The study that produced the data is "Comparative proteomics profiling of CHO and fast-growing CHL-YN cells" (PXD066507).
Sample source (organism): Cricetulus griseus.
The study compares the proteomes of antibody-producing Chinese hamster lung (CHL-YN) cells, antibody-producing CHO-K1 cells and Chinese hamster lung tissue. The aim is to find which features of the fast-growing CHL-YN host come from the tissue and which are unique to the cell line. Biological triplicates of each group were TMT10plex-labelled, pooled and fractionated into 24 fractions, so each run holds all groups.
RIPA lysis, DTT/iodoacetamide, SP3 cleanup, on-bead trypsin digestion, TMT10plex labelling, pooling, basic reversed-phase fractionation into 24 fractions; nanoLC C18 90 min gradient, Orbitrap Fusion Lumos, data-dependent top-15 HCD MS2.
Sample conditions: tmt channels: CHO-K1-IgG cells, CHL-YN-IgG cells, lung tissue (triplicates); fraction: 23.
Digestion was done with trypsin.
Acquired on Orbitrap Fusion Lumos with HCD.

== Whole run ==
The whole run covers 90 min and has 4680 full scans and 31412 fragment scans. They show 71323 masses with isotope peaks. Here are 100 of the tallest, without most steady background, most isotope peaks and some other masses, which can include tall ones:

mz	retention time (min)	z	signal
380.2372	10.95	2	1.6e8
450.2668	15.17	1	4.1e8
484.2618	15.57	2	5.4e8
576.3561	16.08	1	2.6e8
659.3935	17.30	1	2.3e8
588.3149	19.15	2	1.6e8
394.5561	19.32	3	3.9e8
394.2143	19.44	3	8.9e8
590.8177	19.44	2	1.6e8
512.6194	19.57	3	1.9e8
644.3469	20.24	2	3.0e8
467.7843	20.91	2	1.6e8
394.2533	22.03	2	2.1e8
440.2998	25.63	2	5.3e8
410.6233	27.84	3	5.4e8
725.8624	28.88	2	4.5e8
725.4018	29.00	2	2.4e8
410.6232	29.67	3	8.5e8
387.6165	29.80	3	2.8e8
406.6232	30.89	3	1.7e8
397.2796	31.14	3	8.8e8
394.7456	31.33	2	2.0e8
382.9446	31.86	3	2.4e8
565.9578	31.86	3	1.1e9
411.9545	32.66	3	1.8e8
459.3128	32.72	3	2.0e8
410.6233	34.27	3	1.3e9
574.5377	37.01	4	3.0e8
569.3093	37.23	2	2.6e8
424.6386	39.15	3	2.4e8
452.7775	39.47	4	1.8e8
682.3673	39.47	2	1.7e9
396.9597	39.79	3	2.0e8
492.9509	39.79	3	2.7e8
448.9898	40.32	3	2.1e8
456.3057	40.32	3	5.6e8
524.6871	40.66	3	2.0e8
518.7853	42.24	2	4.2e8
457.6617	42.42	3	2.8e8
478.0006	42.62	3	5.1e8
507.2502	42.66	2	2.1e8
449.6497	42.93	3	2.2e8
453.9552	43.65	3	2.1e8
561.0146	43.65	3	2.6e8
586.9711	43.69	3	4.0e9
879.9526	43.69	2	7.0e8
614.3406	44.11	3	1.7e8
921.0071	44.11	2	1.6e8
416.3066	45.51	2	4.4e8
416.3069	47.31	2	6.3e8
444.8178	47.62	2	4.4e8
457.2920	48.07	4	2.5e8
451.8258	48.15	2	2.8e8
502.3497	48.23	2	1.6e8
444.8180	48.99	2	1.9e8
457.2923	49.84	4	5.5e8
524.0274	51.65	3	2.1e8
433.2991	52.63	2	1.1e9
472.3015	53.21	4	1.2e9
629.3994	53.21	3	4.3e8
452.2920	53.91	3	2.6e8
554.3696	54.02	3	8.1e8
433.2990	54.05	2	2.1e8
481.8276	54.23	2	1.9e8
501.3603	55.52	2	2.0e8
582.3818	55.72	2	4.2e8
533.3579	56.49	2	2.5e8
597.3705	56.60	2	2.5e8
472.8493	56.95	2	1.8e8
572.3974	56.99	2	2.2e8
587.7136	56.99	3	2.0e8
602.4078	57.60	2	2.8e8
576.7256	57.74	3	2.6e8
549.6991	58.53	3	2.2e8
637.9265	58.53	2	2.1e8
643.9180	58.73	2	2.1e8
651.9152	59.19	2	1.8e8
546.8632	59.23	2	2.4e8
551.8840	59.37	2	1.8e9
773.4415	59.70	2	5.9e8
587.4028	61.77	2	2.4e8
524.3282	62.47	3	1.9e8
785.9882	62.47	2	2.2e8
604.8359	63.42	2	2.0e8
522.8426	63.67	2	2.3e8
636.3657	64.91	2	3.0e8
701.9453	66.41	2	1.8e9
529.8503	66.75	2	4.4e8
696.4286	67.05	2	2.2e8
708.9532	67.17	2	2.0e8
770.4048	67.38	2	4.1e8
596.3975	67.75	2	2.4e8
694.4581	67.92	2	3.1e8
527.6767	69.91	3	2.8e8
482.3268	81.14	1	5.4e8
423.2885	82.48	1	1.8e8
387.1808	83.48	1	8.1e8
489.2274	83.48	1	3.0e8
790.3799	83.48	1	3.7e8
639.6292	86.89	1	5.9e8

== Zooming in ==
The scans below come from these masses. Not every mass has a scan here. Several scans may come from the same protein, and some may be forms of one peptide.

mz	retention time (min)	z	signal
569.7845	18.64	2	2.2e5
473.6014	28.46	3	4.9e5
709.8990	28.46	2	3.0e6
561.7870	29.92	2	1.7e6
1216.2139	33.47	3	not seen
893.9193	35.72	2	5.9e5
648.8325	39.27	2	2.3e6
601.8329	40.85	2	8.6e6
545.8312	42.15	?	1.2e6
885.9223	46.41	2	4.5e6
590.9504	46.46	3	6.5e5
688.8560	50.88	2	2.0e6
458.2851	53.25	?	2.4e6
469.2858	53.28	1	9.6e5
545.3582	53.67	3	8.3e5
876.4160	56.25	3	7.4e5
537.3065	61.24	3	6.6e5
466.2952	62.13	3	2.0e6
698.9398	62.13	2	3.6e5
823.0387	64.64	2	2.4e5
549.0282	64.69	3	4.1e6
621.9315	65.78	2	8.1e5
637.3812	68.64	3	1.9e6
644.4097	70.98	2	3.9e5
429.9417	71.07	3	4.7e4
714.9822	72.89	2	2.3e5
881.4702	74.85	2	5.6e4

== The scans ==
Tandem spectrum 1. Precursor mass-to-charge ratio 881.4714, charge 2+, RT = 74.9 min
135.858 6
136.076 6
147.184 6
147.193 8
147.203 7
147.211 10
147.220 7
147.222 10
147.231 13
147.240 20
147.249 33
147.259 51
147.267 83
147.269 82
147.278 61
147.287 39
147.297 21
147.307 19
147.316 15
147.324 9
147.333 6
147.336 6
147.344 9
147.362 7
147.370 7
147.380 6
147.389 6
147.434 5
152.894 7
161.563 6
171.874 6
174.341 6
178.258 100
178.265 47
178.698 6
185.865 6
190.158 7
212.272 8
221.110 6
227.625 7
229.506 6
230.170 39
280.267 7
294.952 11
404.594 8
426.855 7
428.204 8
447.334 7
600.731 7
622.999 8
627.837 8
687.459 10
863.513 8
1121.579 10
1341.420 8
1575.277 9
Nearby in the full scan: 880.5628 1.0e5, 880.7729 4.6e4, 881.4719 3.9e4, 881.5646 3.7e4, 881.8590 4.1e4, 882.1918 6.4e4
Plausible peptides: unassigned

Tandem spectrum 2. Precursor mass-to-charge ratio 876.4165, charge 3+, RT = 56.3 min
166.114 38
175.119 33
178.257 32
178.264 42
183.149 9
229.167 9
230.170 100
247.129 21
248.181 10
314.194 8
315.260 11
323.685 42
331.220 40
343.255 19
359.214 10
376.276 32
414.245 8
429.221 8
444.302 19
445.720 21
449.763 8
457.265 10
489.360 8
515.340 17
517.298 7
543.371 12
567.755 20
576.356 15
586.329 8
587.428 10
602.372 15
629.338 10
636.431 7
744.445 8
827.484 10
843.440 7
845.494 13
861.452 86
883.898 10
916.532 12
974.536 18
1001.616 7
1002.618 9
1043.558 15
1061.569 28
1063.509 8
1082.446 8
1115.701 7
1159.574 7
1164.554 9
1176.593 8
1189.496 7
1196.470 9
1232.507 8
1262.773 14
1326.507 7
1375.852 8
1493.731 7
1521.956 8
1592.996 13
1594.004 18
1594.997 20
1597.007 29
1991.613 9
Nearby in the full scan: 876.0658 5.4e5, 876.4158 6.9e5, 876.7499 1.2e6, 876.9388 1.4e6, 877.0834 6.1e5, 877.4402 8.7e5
Plausible peptides:
1. (tmt)-LTASSGDLSMSVDEDEDSLDRR: 0.99
Source protein: DNA-dependent protein kinase catalytic subunit (Prkdc, A0A9J7FV80)
Peak assignments: 175.119 -> y_1, 331.220 -> y_2, 166.114 -> y_2++, 323.685 -> y_5++, 445.720 -> y_7++, 567.755 -> y_9++, 883.898 -> y_15++, 343.255 -> b_1, 444.302 -> b_2, 515.340 -> b_3, 602.372 -> b_4, 861.452 -> b_7, 974.536 -> b_8, 1061.569 -> b_9, 1493.731 -> b_13, 314.194 -> y_2-NH3, 429.221 -> y_3-NH3, 629.338 -> y_5-NH3, 1232.507 -> y_10-NH3, 843.440 -> b_7-H2O, 1043.558 -> b_9-H2O, 315.260 -> a_1, 230.170 -> intact tag

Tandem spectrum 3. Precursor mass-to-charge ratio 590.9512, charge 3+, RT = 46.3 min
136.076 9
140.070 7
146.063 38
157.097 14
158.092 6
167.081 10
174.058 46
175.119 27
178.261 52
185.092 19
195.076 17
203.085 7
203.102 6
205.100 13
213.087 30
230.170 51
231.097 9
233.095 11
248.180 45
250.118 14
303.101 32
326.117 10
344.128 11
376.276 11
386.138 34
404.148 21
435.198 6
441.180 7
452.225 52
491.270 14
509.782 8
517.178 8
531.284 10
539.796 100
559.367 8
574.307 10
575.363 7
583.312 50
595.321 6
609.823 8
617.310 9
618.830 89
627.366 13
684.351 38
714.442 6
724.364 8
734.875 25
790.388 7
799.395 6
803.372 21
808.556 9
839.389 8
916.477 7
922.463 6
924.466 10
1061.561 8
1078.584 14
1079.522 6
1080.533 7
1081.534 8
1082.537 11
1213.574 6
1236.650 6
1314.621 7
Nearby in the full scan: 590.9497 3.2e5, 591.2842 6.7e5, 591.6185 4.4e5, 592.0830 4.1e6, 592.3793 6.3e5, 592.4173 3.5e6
Plausible peptides:
1. (ac)-METMASPGK(tmt)DNYR: 0.99
Source protein: Importin subunit alpha (Kpna6, G3H951)
Peak assignments: 175.119 -> y_1, 452.225 -> y_3, 491.270 -> y_6++, 1078.584 -> y_7, 539.796 -> y_7++, 583.312 -> y_8++, 1236.650 -> y_9, 618.830 -> y_9++, 684.351 -> y_10++, 734.875 -> y_11++, 799.395 -> y_12++, 174.058 -> b_1, 303.101 -> b_2, 404.148 -> b_3, 158.092 -> y_1-NH3, 435.198 -> y_3-NH3, 1061.561 -> y_7-NH3, 531.284 -> y_7-NH3++, 574.307 -> y_8-H2O++, 609.823 -> y_9-H2O++, 790.388 -> y_12-H2O++, 386.138 -> b_3-H2O, 517.178 -> b_4-H2O, 146.063 -> a_1, 157.097 -> int. SP-CO, 167.081 -> int. SP-H2O, 185.092 -> int. SP, 203.085 -> int. MA, 203.102 -> int. ET-CO, 205.100 -> int. TM-CO, 213.087 -> int. ET-H2O, 231.097 -> int. ET, 233.095 -> int. TM, 627.366 -> int. PGK(tmt)D, 136.076 -> imm Y, 230.170 -> intact tag

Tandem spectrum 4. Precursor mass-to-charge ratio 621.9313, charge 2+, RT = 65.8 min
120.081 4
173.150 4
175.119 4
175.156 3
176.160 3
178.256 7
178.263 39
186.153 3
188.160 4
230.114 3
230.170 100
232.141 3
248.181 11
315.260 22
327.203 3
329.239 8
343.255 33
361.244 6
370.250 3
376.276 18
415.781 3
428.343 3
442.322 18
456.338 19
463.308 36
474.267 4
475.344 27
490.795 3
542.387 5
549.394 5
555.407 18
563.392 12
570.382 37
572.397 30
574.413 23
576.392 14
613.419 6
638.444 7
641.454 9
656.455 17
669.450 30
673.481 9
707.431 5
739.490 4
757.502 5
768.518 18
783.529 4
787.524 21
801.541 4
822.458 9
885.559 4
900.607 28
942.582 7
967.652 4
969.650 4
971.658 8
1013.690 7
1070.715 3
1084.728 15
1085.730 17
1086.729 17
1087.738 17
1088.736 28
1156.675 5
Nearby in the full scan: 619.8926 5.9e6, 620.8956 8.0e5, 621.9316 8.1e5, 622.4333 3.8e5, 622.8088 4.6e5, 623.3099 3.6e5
Plausible peptides:
1. (tmt)-LLNVVK(tmt)V: 0.99
Source protein: Zinc finger protein 24 (Znf24, A0A8C2N2T8)
Peak assignments: 475.344 -> y_2, 574.413 -> y_3, 673.481 -> y_4, 787.524 -> y_5, 900.607 -> y_6, 343.255 -> b_1, 456.338 -> b_2, 570.382 -> b_3, 669.450 -> b_4, 768.518 -> b_5, 563.392 -> b_6++, 656.455 -> y_4-NH3, 315.260 -> a_1, 428.343 -> a_2, 542.387 -> a_3, 641.454 -> a_4, 613.419 -> parent-NH3++, 327.203 -> int. LNV, 230.170 -> intact tag

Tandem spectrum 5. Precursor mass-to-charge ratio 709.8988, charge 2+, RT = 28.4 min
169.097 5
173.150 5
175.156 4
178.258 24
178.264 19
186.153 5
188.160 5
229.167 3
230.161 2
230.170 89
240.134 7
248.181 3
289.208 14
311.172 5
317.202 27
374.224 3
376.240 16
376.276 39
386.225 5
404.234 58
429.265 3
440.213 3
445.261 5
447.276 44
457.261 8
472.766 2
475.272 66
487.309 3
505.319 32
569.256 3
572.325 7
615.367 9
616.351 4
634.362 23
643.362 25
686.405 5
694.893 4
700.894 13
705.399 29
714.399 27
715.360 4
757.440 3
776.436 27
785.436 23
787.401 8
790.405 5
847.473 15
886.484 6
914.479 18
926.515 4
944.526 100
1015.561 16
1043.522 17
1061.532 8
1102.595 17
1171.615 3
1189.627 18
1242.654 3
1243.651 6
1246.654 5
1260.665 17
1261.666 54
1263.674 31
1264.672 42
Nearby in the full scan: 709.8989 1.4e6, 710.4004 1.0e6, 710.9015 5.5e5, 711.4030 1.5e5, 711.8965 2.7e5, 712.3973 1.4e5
Plausible peptides:
1. (tmt)-SSAPAAAEEK(tmt): 0.99
Source protein: Large ribosomal subunit protein P2 (Rplp2, G3I3H2)
Peak assignments: 376.276 -> y_1, 505.319 -> y_2, 634.362 -> y_3, 705.399 -> y_4, 776.436 -> y_5, 847.473 -> y_6, 944.526 -> y_7, 472.766 -> y_7++, 1015.561 -> y_8, 1102.595 -> y_9, 317.202 -> b_1, 404.234 -> b_2, 475.272 -> b_3, 572.325 -> b_4, 643.362 -> b_5, 714.399 -> b_6, 785.436 -> b_7, 914.479 -> b_8, 1043.522 -> b_9, 487.309 -> y_2-H2O, 616.351 -> y_3-H2O, 926.515 -> y_7-H2O, 386.225 -> b_2-H2O, 457.261 -> b_3-H2O, 289.208 -> a_1, 376.240 -> a_2, 447.276 -> a_3, 615.367 -> a_5, 686.405 -> a_6, 757.440 -> a_7, 886.484 -> a_8, 700.894 -> parent-H2O++, 169.097 -> int. AP, 240.134 -> int. APA, 311.172 -> int. APAA, 440.213 -> int. PAAAE, 569.256 -> int. PAAAEE, 230.170 -> intact tag

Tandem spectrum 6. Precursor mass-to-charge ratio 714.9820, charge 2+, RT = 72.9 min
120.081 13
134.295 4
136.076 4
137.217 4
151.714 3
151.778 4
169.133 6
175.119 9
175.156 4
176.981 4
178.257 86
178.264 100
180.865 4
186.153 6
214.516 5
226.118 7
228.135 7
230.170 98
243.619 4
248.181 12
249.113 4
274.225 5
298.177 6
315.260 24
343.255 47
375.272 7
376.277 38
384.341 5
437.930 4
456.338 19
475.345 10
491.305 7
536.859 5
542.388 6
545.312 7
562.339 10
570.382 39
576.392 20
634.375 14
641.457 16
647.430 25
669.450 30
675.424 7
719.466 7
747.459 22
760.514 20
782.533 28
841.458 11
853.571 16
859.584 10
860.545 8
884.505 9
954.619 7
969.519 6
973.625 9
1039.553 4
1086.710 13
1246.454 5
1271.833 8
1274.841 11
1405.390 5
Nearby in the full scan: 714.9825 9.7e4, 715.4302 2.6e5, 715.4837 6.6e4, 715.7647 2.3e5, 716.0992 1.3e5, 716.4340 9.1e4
Plausible peptides:
1. (tmt)-LLNVLATVK(tmt): 0.99
Source protein: Glycosaminoglycan xylosylkinase-like protein (H671_5g13842, A0A061I128)
Peak assignments: 376.277 -> y_1, 475.345 -> y_2, 576.392 -> y_3, 647.430 -> y_4, 760.514 -> y_5, 859.584 -> y_6, 973.625 -> y_7, 1086.710 -> y_8, 343.255 -> b_1, 456.338 -> b_2, 570.382 -> b_3, 669.450 -> b_4, 782.533 -> b_5, 853.571 -> b_6, 954.619 -> b_7, 315.260 -> a_1, 542.388 -> a_3, 641.457 -> a_4, 230.170 -> intact tag
Likely interfering peptide: (tmt)-VFGTLLQPVTPSLADK(tmt) (3+), giving 491.305 -> y_2, 562.339 -> y_3, 634.375 -> b_4, 675.424 -> y_4, 747.459 -> b_5, 860.545 -> b_6

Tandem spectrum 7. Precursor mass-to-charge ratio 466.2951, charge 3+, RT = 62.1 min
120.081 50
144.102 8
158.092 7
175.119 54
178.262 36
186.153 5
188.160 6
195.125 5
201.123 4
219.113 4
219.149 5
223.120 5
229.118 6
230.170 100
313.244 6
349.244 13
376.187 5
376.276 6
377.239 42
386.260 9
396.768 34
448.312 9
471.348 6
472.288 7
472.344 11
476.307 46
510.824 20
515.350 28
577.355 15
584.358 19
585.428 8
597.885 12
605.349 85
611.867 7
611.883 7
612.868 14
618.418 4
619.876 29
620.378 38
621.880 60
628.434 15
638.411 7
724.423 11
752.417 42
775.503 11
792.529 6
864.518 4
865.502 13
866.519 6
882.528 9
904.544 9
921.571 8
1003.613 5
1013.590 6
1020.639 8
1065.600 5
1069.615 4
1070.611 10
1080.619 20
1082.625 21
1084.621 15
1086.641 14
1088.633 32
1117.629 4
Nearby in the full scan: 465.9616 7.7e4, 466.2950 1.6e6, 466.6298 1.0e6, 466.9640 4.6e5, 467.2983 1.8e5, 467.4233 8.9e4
Plausible peptides:
1. (tmt)-FVEFLK(tmt)R: 0.99
Source protein: Importin subunit alpha (Kpna6, G3H951)
Peak assignments: 175.119 -> y_1, 792.529 -> y_4, 396.768 -> y_4++, 921.571 -> y_5, 1020.639 -> y_6, 510.824 -> y_6++, 377.239 -> b_1, 476.307 -> b_2, 605.349 -> b_3, 752.417 -> b_4, 865.502 -> b_5, 611.883 -> b_6++, 158.092 -> y_1-NH3, 515.350 -> y_2-NH3, 628.434 -> y_3-NH3, 775.503 -> y_4-NH3, 904.544 -> y_5-NH3, 1003.613 -> y_6-NH3, 349.244 -> a_1, 448.312 -> a_2, 577.355 -> a_3, 724.423 -> a_4, 201.123 -> int. VE-CO, 229.118 -> int. VE, 376.187 -> int. VEF, 471.348 -> int. LK(tmt), 618.418 -> int. FLK(tmt), 120.081 -> imm F, 230.170 -> intact tag

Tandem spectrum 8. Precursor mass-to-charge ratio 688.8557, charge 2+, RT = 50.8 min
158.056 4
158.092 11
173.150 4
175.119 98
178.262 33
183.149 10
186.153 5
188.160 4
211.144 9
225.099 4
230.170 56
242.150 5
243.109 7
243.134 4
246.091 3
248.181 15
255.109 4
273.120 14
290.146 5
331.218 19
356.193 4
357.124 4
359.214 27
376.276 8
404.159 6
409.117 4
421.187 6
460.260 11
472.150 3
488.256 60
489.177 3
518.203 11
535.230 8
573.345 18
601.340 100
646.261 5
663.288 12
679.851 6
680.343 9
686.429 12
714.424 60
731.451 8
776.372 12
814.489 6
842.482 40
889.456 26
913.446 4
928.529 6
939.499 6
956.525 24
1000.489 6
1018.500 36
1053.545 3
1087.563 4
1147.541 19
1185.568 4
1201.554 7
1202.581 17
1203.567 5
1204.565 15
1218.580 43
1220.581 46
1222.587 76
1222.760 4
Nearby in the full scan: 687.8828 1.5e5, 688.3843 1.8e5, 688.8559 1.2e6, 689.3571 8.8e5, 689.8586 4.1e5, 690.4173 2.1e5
Plausible peptides:
1. (tmt)-EELIQNMDR: 0.99
Source protein: Nuclear receptor corepressor 2 (I79_015569, G3HX52)
Peak assignments: 175.119 -> y_1, 290.146 -> y_2, 421.187 -> y_3, 535.230 -> y_4, 663.288 -> y_5, 776.372 -> y_6, 889.456 -> y_7, 1018.500 -> y_8, 359.214 -> b_1, 488.256 -> b_2, 601.340 -> b_3, 714.424 -> b_4, 842.482 -> b_5, 956.525 -> b_6, 1087.563 -> b_7, 158.092 -> y_1-NH3, 273.120 -> y_2-NH3, 404.159 -> y_3-NH3, 518.203 -> y_4-NH3, 646.261 -> y_5-NH3, 1000.489 -> y_8-H2O, 939.499 -> b_6-NH3, 1185.568 -> b_8-NH3, 331.218 -> a_1, 460.260 -> a_2, 573.345 -> a_3, 686.429 -> a_4, 814.489 -> a_5, 928.529 -> a_6, 679.851 -> parent-H2O++, 680.343 -> parent-NH3++, 242.150 -> int. IQ, 243.109 -> int. QN, 243.134 -> int. EL, 246.091 -> int. NM, 356.193 -> int. IQN, 489.177 -> int. QNMD, 230.170 -> intact tag

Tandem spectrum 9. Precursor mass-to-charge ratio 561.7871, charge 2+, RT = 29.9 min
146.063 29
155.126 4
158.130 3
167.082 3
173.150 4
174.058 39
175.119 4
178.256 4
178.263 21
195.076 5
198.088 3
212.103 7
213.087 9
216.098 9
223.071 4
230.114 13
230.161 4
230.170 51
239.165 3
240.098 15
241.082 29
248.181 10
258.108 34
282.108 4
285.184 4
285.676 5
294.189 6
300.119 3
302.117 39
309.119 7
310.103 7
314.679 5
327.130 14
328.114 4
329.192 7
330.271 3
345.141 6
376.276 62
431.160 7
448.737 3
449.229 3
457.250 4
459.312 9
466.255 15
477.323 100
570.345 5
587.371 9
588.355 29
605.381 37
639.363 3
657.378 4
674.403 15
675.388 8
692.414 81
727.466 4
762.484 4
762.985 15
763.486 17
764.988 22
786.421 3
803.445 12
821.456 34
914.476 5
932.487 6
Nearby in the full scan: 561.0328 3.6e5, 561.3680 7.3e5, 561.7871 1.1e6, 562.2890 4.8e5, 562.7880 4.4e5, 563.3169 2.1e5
Plausible peptides:
1. (ac)-MQESQTK(tmt): 0.99
Source protein: ADP ribosylation factor guanine nucleotide exchange factor 2 (Arfgef2, A0A8C2MHG9)
Peak assignments: 376.276 -> y_1, 477.323 -> y_2, 605.381 -> y_3, 692.414 -> y_4, 821.456 -> y_5, 174.058 -> b_1, 302.117 -> b_2, 431.160 -> b_3, 459.312 -> y_2-H2O, 587.371 -> y_3-H2O, 588.355 -> y_3-NH3, 674.403 -> y_4-H2O, 675.388 -> y_4-NH3, 803.445 -> y_5-H2O, 932.487 -> y_6-NH3, 466.255 -> y_6-H2O++, 146.063 -> a_1, 198.088 -> int. SQ-H2O, 212.103 -> int. QT-H2O, 216.098 -> int. SQ, 230.114 -> int. QT, 240.098 -> int. QE-H2O, 258.108 -> int. QE, 327.130 -> int. QES-H2O, 345.141 -> int. QES, 230.170 -> intact tag

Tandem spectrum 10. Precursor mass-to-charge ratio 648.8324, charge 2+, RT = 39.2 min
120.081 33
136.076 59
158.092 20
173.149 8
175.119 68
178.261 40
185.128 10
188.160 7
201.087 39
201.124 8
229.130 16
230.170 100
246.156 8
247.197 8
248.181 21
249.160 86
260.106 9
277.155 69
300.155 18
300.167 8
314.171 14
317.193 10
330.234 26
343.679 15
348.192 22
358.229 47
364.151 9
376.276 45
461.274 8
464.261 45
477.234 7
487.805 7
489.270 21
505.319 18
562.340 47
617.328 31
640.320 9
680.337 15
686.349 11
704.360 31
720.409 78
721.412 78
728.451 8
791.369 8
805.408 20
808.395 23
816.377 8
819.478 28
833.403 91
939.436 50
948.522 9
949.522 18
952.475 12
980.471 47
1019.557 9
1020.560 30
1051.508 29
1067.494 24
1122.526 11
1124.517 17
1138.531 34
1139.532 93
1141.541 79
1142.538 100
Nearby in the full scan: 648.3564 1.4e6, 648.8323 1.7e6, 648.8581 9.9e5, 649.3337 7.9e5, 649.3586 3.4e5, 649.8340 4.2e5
Plausible peptides:
1. (tmt)-QMQSEFAAR: 0.99
Source protein: Golgin subfamily A member 5 (Golga5, G3I1H4)
Peak assignments: 175.119 -> y_1, 246.156 -> y_2, 317.193 -> y_3, 464.261 -> y_4, 680.337 -> y_6, 808.395 -> y_7, 939.436 -> y_8, 358.229 -> b_1, 489.270 -> b_2, 617.328 -> b_3, 704.360 -> b_4, 833.403 -> b_5, 980.471 -> b_6, 1051.508 -> b_7, 158.092 -> y_1-NH3, 229.130 -> y_2-NH3, 300.167 -> y_3-NH3, 791.369 -> y_7-NH3, 686.349 -> b_4-H2O, 816.377 -> b_5-NH3, 330.234 -> a_1, 461.274 -> a_2, 805.408 -> a_5, 952.475 -> a_6, 640.320 -> parent-NH3++, 364.151 -> int. SEF, 120.081 -> imm F, 230.170 -> intact tag

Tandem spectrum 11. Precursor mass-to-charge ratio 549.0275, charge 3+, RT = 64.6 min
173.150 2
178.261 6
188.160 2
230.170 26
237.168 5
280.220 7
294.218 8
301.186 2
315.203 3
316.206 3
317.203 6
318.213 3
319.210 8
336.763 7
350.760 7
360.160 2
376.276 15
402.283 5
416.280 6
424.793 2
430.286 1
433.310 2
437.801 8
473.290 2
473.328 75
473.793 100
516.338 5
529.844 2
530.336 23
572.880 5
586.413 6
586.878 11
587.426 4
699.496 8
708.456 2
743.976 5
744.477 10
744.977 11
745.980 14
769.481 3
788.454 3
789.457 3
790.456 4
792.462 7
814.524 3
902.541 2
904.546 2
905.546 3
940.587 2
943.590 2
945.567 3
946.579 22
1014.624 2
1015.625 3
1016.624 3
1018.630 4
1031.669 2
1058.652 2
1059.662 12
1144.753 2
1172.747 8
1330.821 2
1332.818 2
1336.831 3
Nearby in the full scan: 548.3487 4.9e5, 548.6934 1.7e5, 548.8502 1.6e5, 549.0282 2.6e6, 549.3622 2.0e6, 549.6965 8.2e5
Plausible peptides:
1. (tmt)-K(tmt)LMDLLPK(tmt): 0.99
Source protein: Cleavage and polyadenylation specificity factor subunit 6 (H671_1g3754, A0A061IJL5)
Peak assignments: 376.276 -> y_1, 473.328 -> y_2, 237.168 -> y_2++, 586.413 -> y_3, 699.496 -> y_4, 814.524 -> y_5, 945.567 -> y_6, 473.290 -> y_6++, 1058.652 -> y_7, 587.426 -> b_1, 294.218 -> b_1++, 350.760 -> b_2++, 416.280 -> b_3++, 946.579 -> b_4, 473.793 -> b_4++, 1059.662 -> b_5, 530.336 -> b_5++, 1172.747 -> b_6, 586.878 -> b_6++, 1031.669 -> a_5, 1144.753 -> a_6, 360.160 -> int. LMD, 230.170 -> intact tag

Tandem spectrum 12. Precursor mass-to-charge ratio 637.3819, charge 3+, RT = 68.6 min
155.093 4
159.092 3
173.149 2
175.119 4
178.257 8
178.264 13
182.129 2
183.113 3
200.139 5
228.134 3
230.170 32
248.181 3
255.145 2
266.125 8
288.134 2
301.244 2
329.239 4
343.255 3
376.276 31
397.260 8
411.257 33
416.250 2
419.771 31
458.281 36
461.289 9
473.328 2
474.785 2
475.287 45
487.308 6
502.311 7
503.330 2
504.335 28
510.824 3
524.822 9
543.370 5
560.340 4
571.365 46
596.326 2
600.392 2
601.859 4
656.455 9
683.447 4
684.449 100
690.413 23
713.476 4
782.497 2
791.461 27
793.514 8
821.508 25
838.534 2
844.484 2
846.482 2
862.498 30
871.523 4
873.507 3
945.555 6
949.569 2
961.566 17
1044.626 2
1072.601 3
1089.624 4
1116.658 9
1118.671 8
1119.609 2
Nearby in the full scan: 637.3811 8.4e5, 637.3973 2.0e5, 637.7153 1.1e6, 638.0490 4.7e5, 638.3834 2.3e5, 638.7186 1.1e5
Plausible peptides:
1. (tmt)-LDILHQVATWQK(tmt): 0.99
Source protein: Large ribosomal subunit protein uL4m (Mrpl4, G3H6D5)
Peak assignments: 376.276 -> y_1, 504.335 -> y_2, 690.413 -> y_3, 791.461 -> y_4, 862.498 -> y_5, 961.566 -> y_6, 1089.624 -> y_7, 343.255 -> b_1, 458.281 -> b_2, 571.365 -> b_3, 684.449 -> b_4, 821.508 -> b_5, 411.257 -> b_5++, 949.569 -> b_6, 475.287 -> b_6++, 524.822 -> b_7++, 560.340 -> b_8++, 487.308 -> y_2-NH3, 844.484 -> y_5-H2O, 1072.601 -> y_7-NH3, 601.859 -> b_9-H2O++, 543.370 -> a_3, 656.455 -> a_4, 793.514 -> a_5, 200.139 -> int. QV-CO, 228.134 -> int. QV, 266.125 -> int. HQ, 288.134 -> int. TW, 159.092 -> imm W, 230.170 -> intact tag

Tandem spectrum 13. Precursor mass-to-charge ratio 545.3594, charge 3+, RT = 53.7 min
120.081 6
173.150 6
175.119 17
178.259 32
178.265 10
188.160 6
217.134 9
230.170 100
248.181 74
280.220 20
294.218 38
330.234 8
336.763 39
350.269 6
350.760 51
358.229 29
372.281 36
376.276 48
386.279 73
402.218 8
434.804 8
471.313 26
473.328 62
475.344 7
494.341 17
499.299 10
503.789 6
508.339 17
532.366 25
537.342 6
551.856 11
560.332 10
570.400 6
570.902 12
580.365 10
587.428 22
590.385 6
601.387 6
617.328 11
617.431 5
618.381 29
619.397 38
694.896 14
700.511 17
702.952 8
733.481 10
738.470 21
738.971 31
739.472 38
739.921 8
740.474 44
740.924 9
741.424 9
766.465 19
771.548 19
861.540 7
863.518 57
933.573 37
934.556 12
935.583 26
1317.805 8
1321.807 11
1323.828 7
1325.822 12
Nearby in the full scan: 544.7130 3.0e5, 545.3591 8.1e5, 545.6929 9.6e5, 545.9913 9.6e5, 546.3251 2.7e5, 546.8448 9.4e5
Plausible peptides:
1. (tmt)-K(tmt)LAPFSGVK(tmt): 0.99
Source protein: Nuclear receptor corepressor 2 (I79_015569, G3HX52)
Peak assignments: 376.276 -> y_1, 475.344 -> y_2, 532.366 -> y_3, 619.397 -> y_4, 766.465 -> y_5, 863.518 -> y_6, 934.556 -> y_7, 587.428 -> b_1, 294.218 -> b_1++, 700.511 -> b_2, 350.760 -> b_2++, 771.548 -> b_3, 386.279 -> b_3++, 434.804 -> b_4++, 508.339 -> b_5++, 551.856 -> b_6++, 580.365 -> b_7++, 601.387 -> y_4-H2O, 120.081 -> imm F, 230.170 -> intact tag

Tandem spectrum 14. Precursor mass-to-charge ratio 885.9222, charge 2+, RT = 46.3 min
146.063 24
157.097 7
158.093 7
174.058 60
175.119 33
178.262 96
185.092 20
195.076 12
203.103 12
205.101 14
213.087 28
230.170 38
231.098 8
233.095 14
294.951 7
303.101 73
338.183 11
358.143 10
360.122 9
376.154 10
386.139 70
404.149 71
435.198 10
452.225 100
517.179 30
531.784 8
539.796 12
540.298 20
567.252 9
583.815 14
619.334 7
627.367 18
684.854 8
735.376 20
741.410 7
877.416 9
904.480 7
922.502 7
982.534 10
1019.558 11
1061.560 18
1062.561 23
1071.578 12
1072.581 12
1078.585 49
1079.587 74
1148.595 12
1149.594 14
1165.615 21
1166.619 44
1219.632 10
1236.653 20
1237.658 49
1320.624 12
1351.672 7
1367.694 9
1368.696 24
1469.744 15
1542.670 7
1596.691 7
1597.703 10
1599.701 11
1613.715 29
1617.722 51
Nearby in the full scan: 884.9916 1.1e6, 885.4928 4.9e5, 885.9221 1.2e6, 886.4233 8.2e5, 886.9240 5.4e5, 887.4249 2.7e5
Same neutral mass as scan 3, at another charge and at about the same time. Shared peaks include that scan's b_1, b_2, b_3, y_1, y_3, y_7, y_7++ and y_9.
Plausible peptides:
1. (ac)-METMASPGK(tmt)DNYR: 0.99
Source protein: Importin subunit alpha (Kpna6, G3H951)
Peak assignments: 175.119 -> y_1, 338.183 -> y_2, 452.225 -> y_3, 567.252 -> y_4, 1078.585 -> y_7, 539.796 -> y_7++, 1165.615 -> y_8, 1236.653 -> y_9, 1367.694 -> y_10, 174.058 -> b_1, 303.101 -> b_2, 404.149 -> b_3, 158.093 -> y_1-NH3, 435.198 -> y_3-NH3, 1061.560 -> y_7-NH3, 1148.595 -> y_8-NH3, 1219.632 -> y_9-NH3, 386.139 -> b_3-H2O, 517.179 -> b_4-H2O, 146.063 -> a_1, 376.154 -> a_3, 157.097 -> int. SP-CO, 185.092 -> int. SP, 203.103 -> int. ET-CO, 205.101 -> int. TM-CO, 213.087 -> int. ET-H2O, 231.098 -> int. ET, 233.095 -> int. TM, 627.367 -> int. PGK(tmt)D, 741.410 -> int. PGK(tmt)DN, 230.170 -> intact tag, 1062.561 -> y_7-NH3 iso1, 1149.594 -> y_8-NH3 iso1

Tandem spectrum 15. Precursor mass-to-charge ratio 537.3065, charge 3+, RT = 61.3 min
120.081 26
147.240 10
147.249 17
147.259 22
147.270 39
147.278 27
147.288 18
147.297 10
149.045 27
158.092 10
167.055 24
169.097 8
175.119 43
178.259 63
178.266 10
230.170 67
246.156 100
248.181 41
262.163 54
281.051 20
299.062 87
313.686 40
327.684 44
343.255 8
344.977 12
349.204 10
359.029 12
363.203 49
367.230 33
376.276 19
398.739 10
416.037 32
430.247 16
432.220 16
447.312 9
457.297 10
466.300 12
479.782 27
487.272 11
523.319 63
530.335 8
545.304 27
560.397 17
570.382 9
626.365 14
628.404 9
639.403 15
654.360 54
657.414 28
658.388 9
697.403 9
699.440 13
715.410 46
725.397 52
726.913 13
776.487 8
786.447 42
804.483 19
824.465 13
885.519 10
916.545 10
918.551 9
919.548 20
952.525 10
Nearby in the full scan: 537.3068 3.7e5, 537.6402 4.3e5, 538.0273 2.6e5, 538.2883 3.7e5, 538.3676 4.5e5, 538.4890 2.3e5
Plausible peptides:
1. (tmt)-HVGMAVAGLLADAR: 0.99
Source protein: Proteasome subunit alpha type (Psma3, A0A9J7GW96)
Peak assignments: 175.119 -> y_1, 246.156 -> y_2, 432.220 -> y_4, 545.304 -> y_5, 658.388 -> y_6, 715.410 -> y_7, 786.447 -> y_8, 885.519 -> y_9, 367.230 -> b_1, 466.300 -> b_2, 523.319 -> b_3, 262.163 -> b_3++, 654.360 -> b_4, 327.684 -> b_4++, 725.397 -> b_5, 363.203 -> b_5++, 824.465 -> b_6, 952.525 -> b_8, 158.092 -> y_1-NH3, 697.403 -> y_7-H2O, 349.204 -> y_7-H2O++, 626.365 -> a_4, 230.170 -> intact tag

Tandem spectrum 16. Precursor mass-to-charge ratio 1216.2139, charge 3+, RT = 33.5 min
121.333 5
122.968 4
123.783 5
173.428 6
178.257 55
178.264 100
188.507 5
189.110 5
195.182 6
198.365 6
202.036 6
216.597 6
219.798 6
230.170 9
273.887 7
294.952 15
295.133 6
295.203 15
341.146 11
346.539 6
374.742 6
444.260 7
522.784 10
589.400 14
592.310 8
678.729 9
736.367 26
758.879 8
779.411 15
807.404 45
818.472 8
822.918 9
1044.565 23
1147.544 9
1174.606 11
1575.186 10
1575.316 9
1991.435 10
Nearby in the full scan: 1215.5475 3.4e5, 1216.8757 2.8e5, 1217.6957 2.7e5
Plausible peptides:
1. (tmt)-SSTSSGAPQDSDSSATC(cam)SADEVDEPEGGDK(tmt)GR as its M+2 isotope: 0.90
Source protein: Nuclear receptor corepressor 2 (I79_015569, G3HX52)
Peak assignments: 589.400 -> y_3, 295.203 -> y_3++, 818.472 -> y_6, 1044.565 -> y_8, 522.784 -> y_8++, 758.879 -> y_12++, 592.310 -> b_4, 736.367 -> b_6, 807.404 -> b_7, 1147.544 -> b_10, 779.411 -> a_7, 341.146 -> int. PQD, 230.170 -> intact tag

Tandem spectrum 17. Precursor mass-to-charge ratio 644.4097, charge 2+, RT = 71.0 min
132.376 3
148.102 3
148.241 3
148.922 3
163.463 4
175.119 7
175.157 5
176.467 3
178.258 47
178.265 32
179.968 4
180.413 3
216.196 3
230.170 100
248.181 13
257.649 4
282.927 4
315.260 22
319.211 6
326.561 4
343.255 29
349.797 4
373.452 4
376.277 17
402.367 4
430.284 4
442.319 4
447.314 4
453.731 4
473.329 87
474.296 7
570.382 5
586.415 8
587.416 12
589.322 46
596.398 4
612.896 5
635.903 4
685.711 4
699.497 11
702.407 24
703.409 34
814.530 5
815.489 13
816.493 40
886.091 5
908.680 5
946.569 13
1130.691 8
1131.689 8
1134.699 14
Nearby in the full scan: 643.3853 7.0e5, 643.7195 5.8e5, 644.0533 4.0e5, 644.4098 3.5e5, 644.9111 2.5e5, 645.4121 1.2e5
Compared with scan 11, the neutral mass is about 357.26 Da lighter. Shared peaks include that scan's y_1, y_2, y_3, y_4 and y_5. Shifted by that mass: that scan's b_4 to 589.322 (b_3 here), b_5 to 702.407 (b_4 here), b_6 to 815.489 (b_5 here).
Plausible peptides:
1. (tmt)-LMDLLPK(tmt): 0.99
Source protein: Cleavage and polyadenylation specificity factor subunit 6 (H671_1g3754, A0A061IJL5)
Peak assignments: 376.277 -> y_1, 473.329 -> y_2, 586.415 -> y_3, 699.497 -> y_4, 814.530 -> y_5, 343.255 -> b_1, 474.296 -> b_2, 589.322 -> b_3, 702.407 -> b_4, 815.489 -> b_5, 315.260 -> a_1, 635.903 -> parent-NH3++, 230.170 -> intact tag

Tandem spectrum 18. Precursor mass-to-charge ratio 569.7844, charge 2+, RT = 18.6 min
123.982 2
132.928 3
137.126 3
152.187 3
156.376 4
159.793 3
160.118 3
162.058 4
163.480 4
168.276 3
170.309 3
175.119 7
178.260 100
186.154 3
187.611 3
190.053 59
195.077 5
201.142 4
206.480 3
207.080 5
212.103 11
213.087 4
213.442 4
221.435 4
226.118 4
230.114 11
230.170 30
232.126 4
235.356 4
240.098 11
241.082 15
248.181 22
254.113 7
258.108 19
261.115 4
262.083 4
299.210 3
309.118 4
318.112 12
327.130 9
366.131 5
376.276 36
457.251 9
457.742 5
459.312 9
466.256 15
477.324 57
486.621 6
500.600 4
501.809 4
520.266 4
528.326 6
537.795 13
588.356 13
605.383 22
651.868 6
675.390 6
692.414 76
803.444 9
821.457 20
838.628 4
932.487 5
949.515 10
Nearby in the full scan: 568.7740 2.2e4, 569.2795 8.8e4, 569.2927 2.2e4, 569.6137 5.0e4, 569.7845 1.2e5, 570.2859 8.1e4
Relative to scan 9, this peptide measures about 15.99 Da heavier. Recurring here: scan 9's y_1, y_2, y_3, y_4 and y_5. Moved by the same mass: scan 9's b_1 to 190.053, b_2 to 318.112.
Plausible peptides:
1. (ac)-M(ox)QESQTK(tmt): 0.99
Source protein: ADP ribosylation factor guanine nucleotide exchange factor 2 (Arfgef2, A0A8C2MHG9)
Peak assignments: 376.276 -> y_1, 477.324 -> y_2, 605.383 -> y_3, 692.414 -> y_4, 821.457 -> y_5, 949.515 -> y_6, 190.053 -> b_1, 318.112 -> b_2, 459.312 -> y_2-H2O, 588.356 -> y_3-NH3, 675.390 -> y_4-NH3, 803.444 -> y_5-H2O, 932.487 -> y_6-NH3, 466.256 -> y_6-H2O++, 254.113 -> b_2-CH4SO, 162.058 -> a_1, 212.103 -> int. QT-H2O, 230.114 -> int. QT, 240.098 -> int. QE-H2O, 258.108 -> int. QE, 230.170 -> intact tag

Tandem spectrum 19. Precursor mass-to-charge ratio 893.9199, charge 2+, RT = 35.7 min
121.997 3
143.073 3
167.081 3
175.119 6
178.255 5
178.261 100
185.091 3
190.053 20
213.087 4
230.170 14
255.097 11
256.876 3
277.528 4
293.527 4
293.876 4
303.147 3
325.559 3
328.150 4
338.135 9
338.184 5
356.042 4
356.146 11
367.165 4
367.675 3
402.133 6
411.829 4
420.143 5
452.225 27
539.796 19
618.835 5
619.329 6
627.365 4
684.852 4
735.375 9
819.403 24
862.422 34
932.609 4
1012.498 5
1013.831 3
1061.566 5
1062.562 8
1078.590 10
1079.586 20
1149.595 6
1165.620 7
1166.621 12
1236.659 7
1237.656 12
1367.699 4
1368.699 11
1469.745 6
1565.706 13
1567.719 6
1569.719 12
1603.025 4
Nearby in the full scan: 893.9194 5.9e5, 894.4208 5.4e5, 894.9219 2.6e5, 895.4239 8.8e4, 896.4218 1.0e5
Compared with scan 3, the neutral mass is about 15.99 Da heavier. Recurring here: that scan's y_1, y_3, y_7, y_7++, y_9 and y_9++. Moved by the same mass: that scan's b_1 to 190.053, b_3 to 420.143.
Plausible peptides:
1. (ac)-M(ox)ETMASPGK(tmt)DNYR: 0.99
Source protein: Importin subunit alpha (Kpna6, G3H951)
Peak assignments: 175.119 -> y_1, 338.184 -> y_2, 452.225 -> y_3, 1078.590 -> y_7, 539.796 -> y_7++, 1165.620 -> y_8, 1236.659 -> y_9, 618.835 -> y_9++, 1367.699 -> y_10, 190.053 -> b_1, 420.143 -> b_3, 1061.566 -> y_7-NH3, 255.097 -> b_2-CH4SO, 356.146 -> b_3-CH4SO, 402.133 -> b_3-H2O, 627.365 -> int. PGK(tmt)D, 230.170 -> intact tag

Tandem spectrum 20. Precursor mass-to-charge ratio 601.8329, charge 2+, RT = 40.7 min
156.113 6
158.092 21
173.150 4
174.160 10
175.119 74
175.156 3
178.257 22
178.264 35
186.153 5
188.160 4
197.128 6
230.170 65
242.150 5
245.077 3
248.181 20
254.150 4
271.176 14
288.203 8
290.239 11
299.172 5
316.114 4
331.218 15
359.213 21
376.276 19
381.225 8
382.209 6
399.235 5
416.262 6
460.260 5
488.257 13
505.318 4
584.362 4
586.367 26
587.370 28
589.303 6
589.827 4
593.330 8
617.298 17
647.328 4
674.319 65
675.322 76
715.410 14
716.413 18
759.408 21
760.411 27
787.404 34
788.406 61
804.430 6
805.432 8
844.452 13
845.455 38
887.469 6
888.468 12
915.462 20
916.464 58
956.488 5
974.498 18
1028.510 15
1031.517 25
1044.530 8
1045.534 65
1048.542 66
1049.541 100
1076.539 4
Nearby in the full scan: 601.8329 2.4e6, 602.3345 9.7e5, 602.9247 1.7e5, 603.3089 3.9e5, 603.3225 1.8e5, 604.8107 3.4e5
Plausible peptides:
1. (tmt)-EEEGIQLR: 0.80
2. (tmt)-EEEGLQLR: 0.15
Mass alone cannot separate the I and L versions.
Source protein: Importin subunit alpha (Kpna6, G3H951)
Peak assignments under the best match: 175.119 -> y_1, 288.203 -> y_2, 416.262 -> y_3, 586.367 -> y_5, 715.410 -> y_6, 844.452 -> y_7, 359.213 -> b_1, 488.257 -> b_2, 617.298 -> b_3, 674.319 -> b_4, 787.404 -> b_5, 915.462 -> b_6, 158.092 -> y_1-NH3, 271.176 -> y_2-NH3, 399.235 -> y_3-NH3, 331.218 -> a_1, 460.260 -> a_2, 589.303 -> a_3, 759.408 -> a_5, 887.469 -> a_6, 299.172 -> int. GIQ, 316.114 -> int. EEG, 230.170 -> intact tag

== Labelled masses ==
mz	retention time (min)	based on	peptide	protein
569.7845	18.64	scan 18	(ac)-M(ox)QESQTK(tmt)	Arfgef2
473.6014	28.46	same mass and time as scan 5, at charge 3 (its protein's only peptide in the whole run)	(tmt)-SSAPAAAEEK(tmt)	Rplp2 (rests on one peptide)
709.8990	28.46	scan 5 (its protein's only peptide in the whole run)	(tmt)-SSAPAAAEEK(tmt)	Rplp2 (rests on one peptide)
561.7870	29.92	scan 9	(ac)-MQESQTK(tmt)	Arfgef2
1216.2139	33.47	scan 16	(tmt)-SSTSSGAPQDSDSSATC(cam)SADEVDEPEGGDK(tmt)GR as its M+2 isotope	Nuclear receptor corepressor 2 (G3HX52)
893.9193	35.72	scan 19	(ac)-M(ox)ETMASPGK(tmt)DNYR	Kpna6
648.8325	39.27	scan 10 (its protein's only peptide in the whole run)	(tmt)-QMQSEFAAR	Golga5 (rests on one peptide)
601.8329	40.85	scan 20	(tmt)-EEEGIQLR (I or L uncertain)	Kpna6
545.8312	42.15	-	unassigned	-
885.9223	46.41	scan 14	(ac)-METMASPGK(tmt)DNYR	Kpna6
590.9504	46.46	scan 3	(ac)-METMASPGK(tmt)DNYR	Kpna6
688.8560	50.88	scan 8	(tmt)-EELIQNMDR	Nuclear receptor corepressor 2 (G3HX52)
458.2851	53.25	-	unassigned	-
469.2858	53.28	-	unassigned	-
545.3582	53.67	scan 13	(tmt)-K(tmt)LAPFSGVK(tmt)	Nuclear receptor corepressor 2 (G3HX52)
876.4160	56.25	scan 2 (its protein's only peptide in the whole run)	(tmt)-LTASSGDLSMSVDEDEDSLDRR	Prkdc (rests on one peptide)
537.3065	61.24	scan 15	(tmt)-HVGMAVAGLLADAR	Psma3
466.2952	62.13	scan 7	(tmt)-FVEFLK(tmt)R	Kpna6
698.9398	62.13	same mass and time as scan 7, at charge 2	(tmt)-FVEFLK(tmt)R	Kpna6
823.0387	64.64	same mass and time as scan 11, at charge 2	(tmt)-K(tmt)LMDLLPK(tmt)	Cleavage and polyadenylation specificity factor subunit 6 (A0A061IJL5)
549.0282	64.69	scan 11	(tmt)-K(tmt)LMDLLPK(tmt)	Cleavage and polyadenylation specificity factor subunit 6 (A0A061IJL5)
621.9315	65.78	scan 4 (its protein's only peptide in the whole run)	(tmt)-LLNVVK(tmt)V	Znf24 (rests on one peptide)
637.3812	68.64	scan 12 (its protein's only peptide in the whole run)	(tmt)-LDILHQVATWQK(tmt)	Mrpl4 (rests on one peptide)
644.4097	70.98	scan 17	(tmt)-LMDLLPK(tmt)	Cleavage and polyadenylation specificity factor subunit 6 (A0A061IJL5)
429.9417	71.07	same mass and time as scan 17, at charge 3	(tmt)-LMDLLPK(tmt)	Cleavage and polyadenylation specificity factor subunit 6 (A0A061IJL5)
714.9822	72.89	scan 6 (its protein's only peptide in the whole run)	(tmt)-LLNVLATVK(tmt)	Glycosaminoglycan xylosylkinase-like protein (A0A061I128) (rests on one peptide)
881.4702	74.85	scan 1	unassigned	-

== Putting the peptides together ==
- Scans 3, 7, 14, 19 and 20: 3 peptides of Importin subunit alpha (Kpna6, G3H951). These scans cover residues 1-13, 32-39 and 129-135 of its 536 residues.
- Scans 8, 13 and 16: 3 peptides of Nuclear receptor corepressor 2 (I79_015569, G3HX52). These scans cover residues 170-178, 890-921 and 1151-1159 of its 2530 residues.
- Scans 11 and 17: 2 peptides of Cleavage and polyadenylation specificity factor subunit 6 (H671_1g3754, A0A061IJL5). These scans cover residues 139-146 of its 611 residues.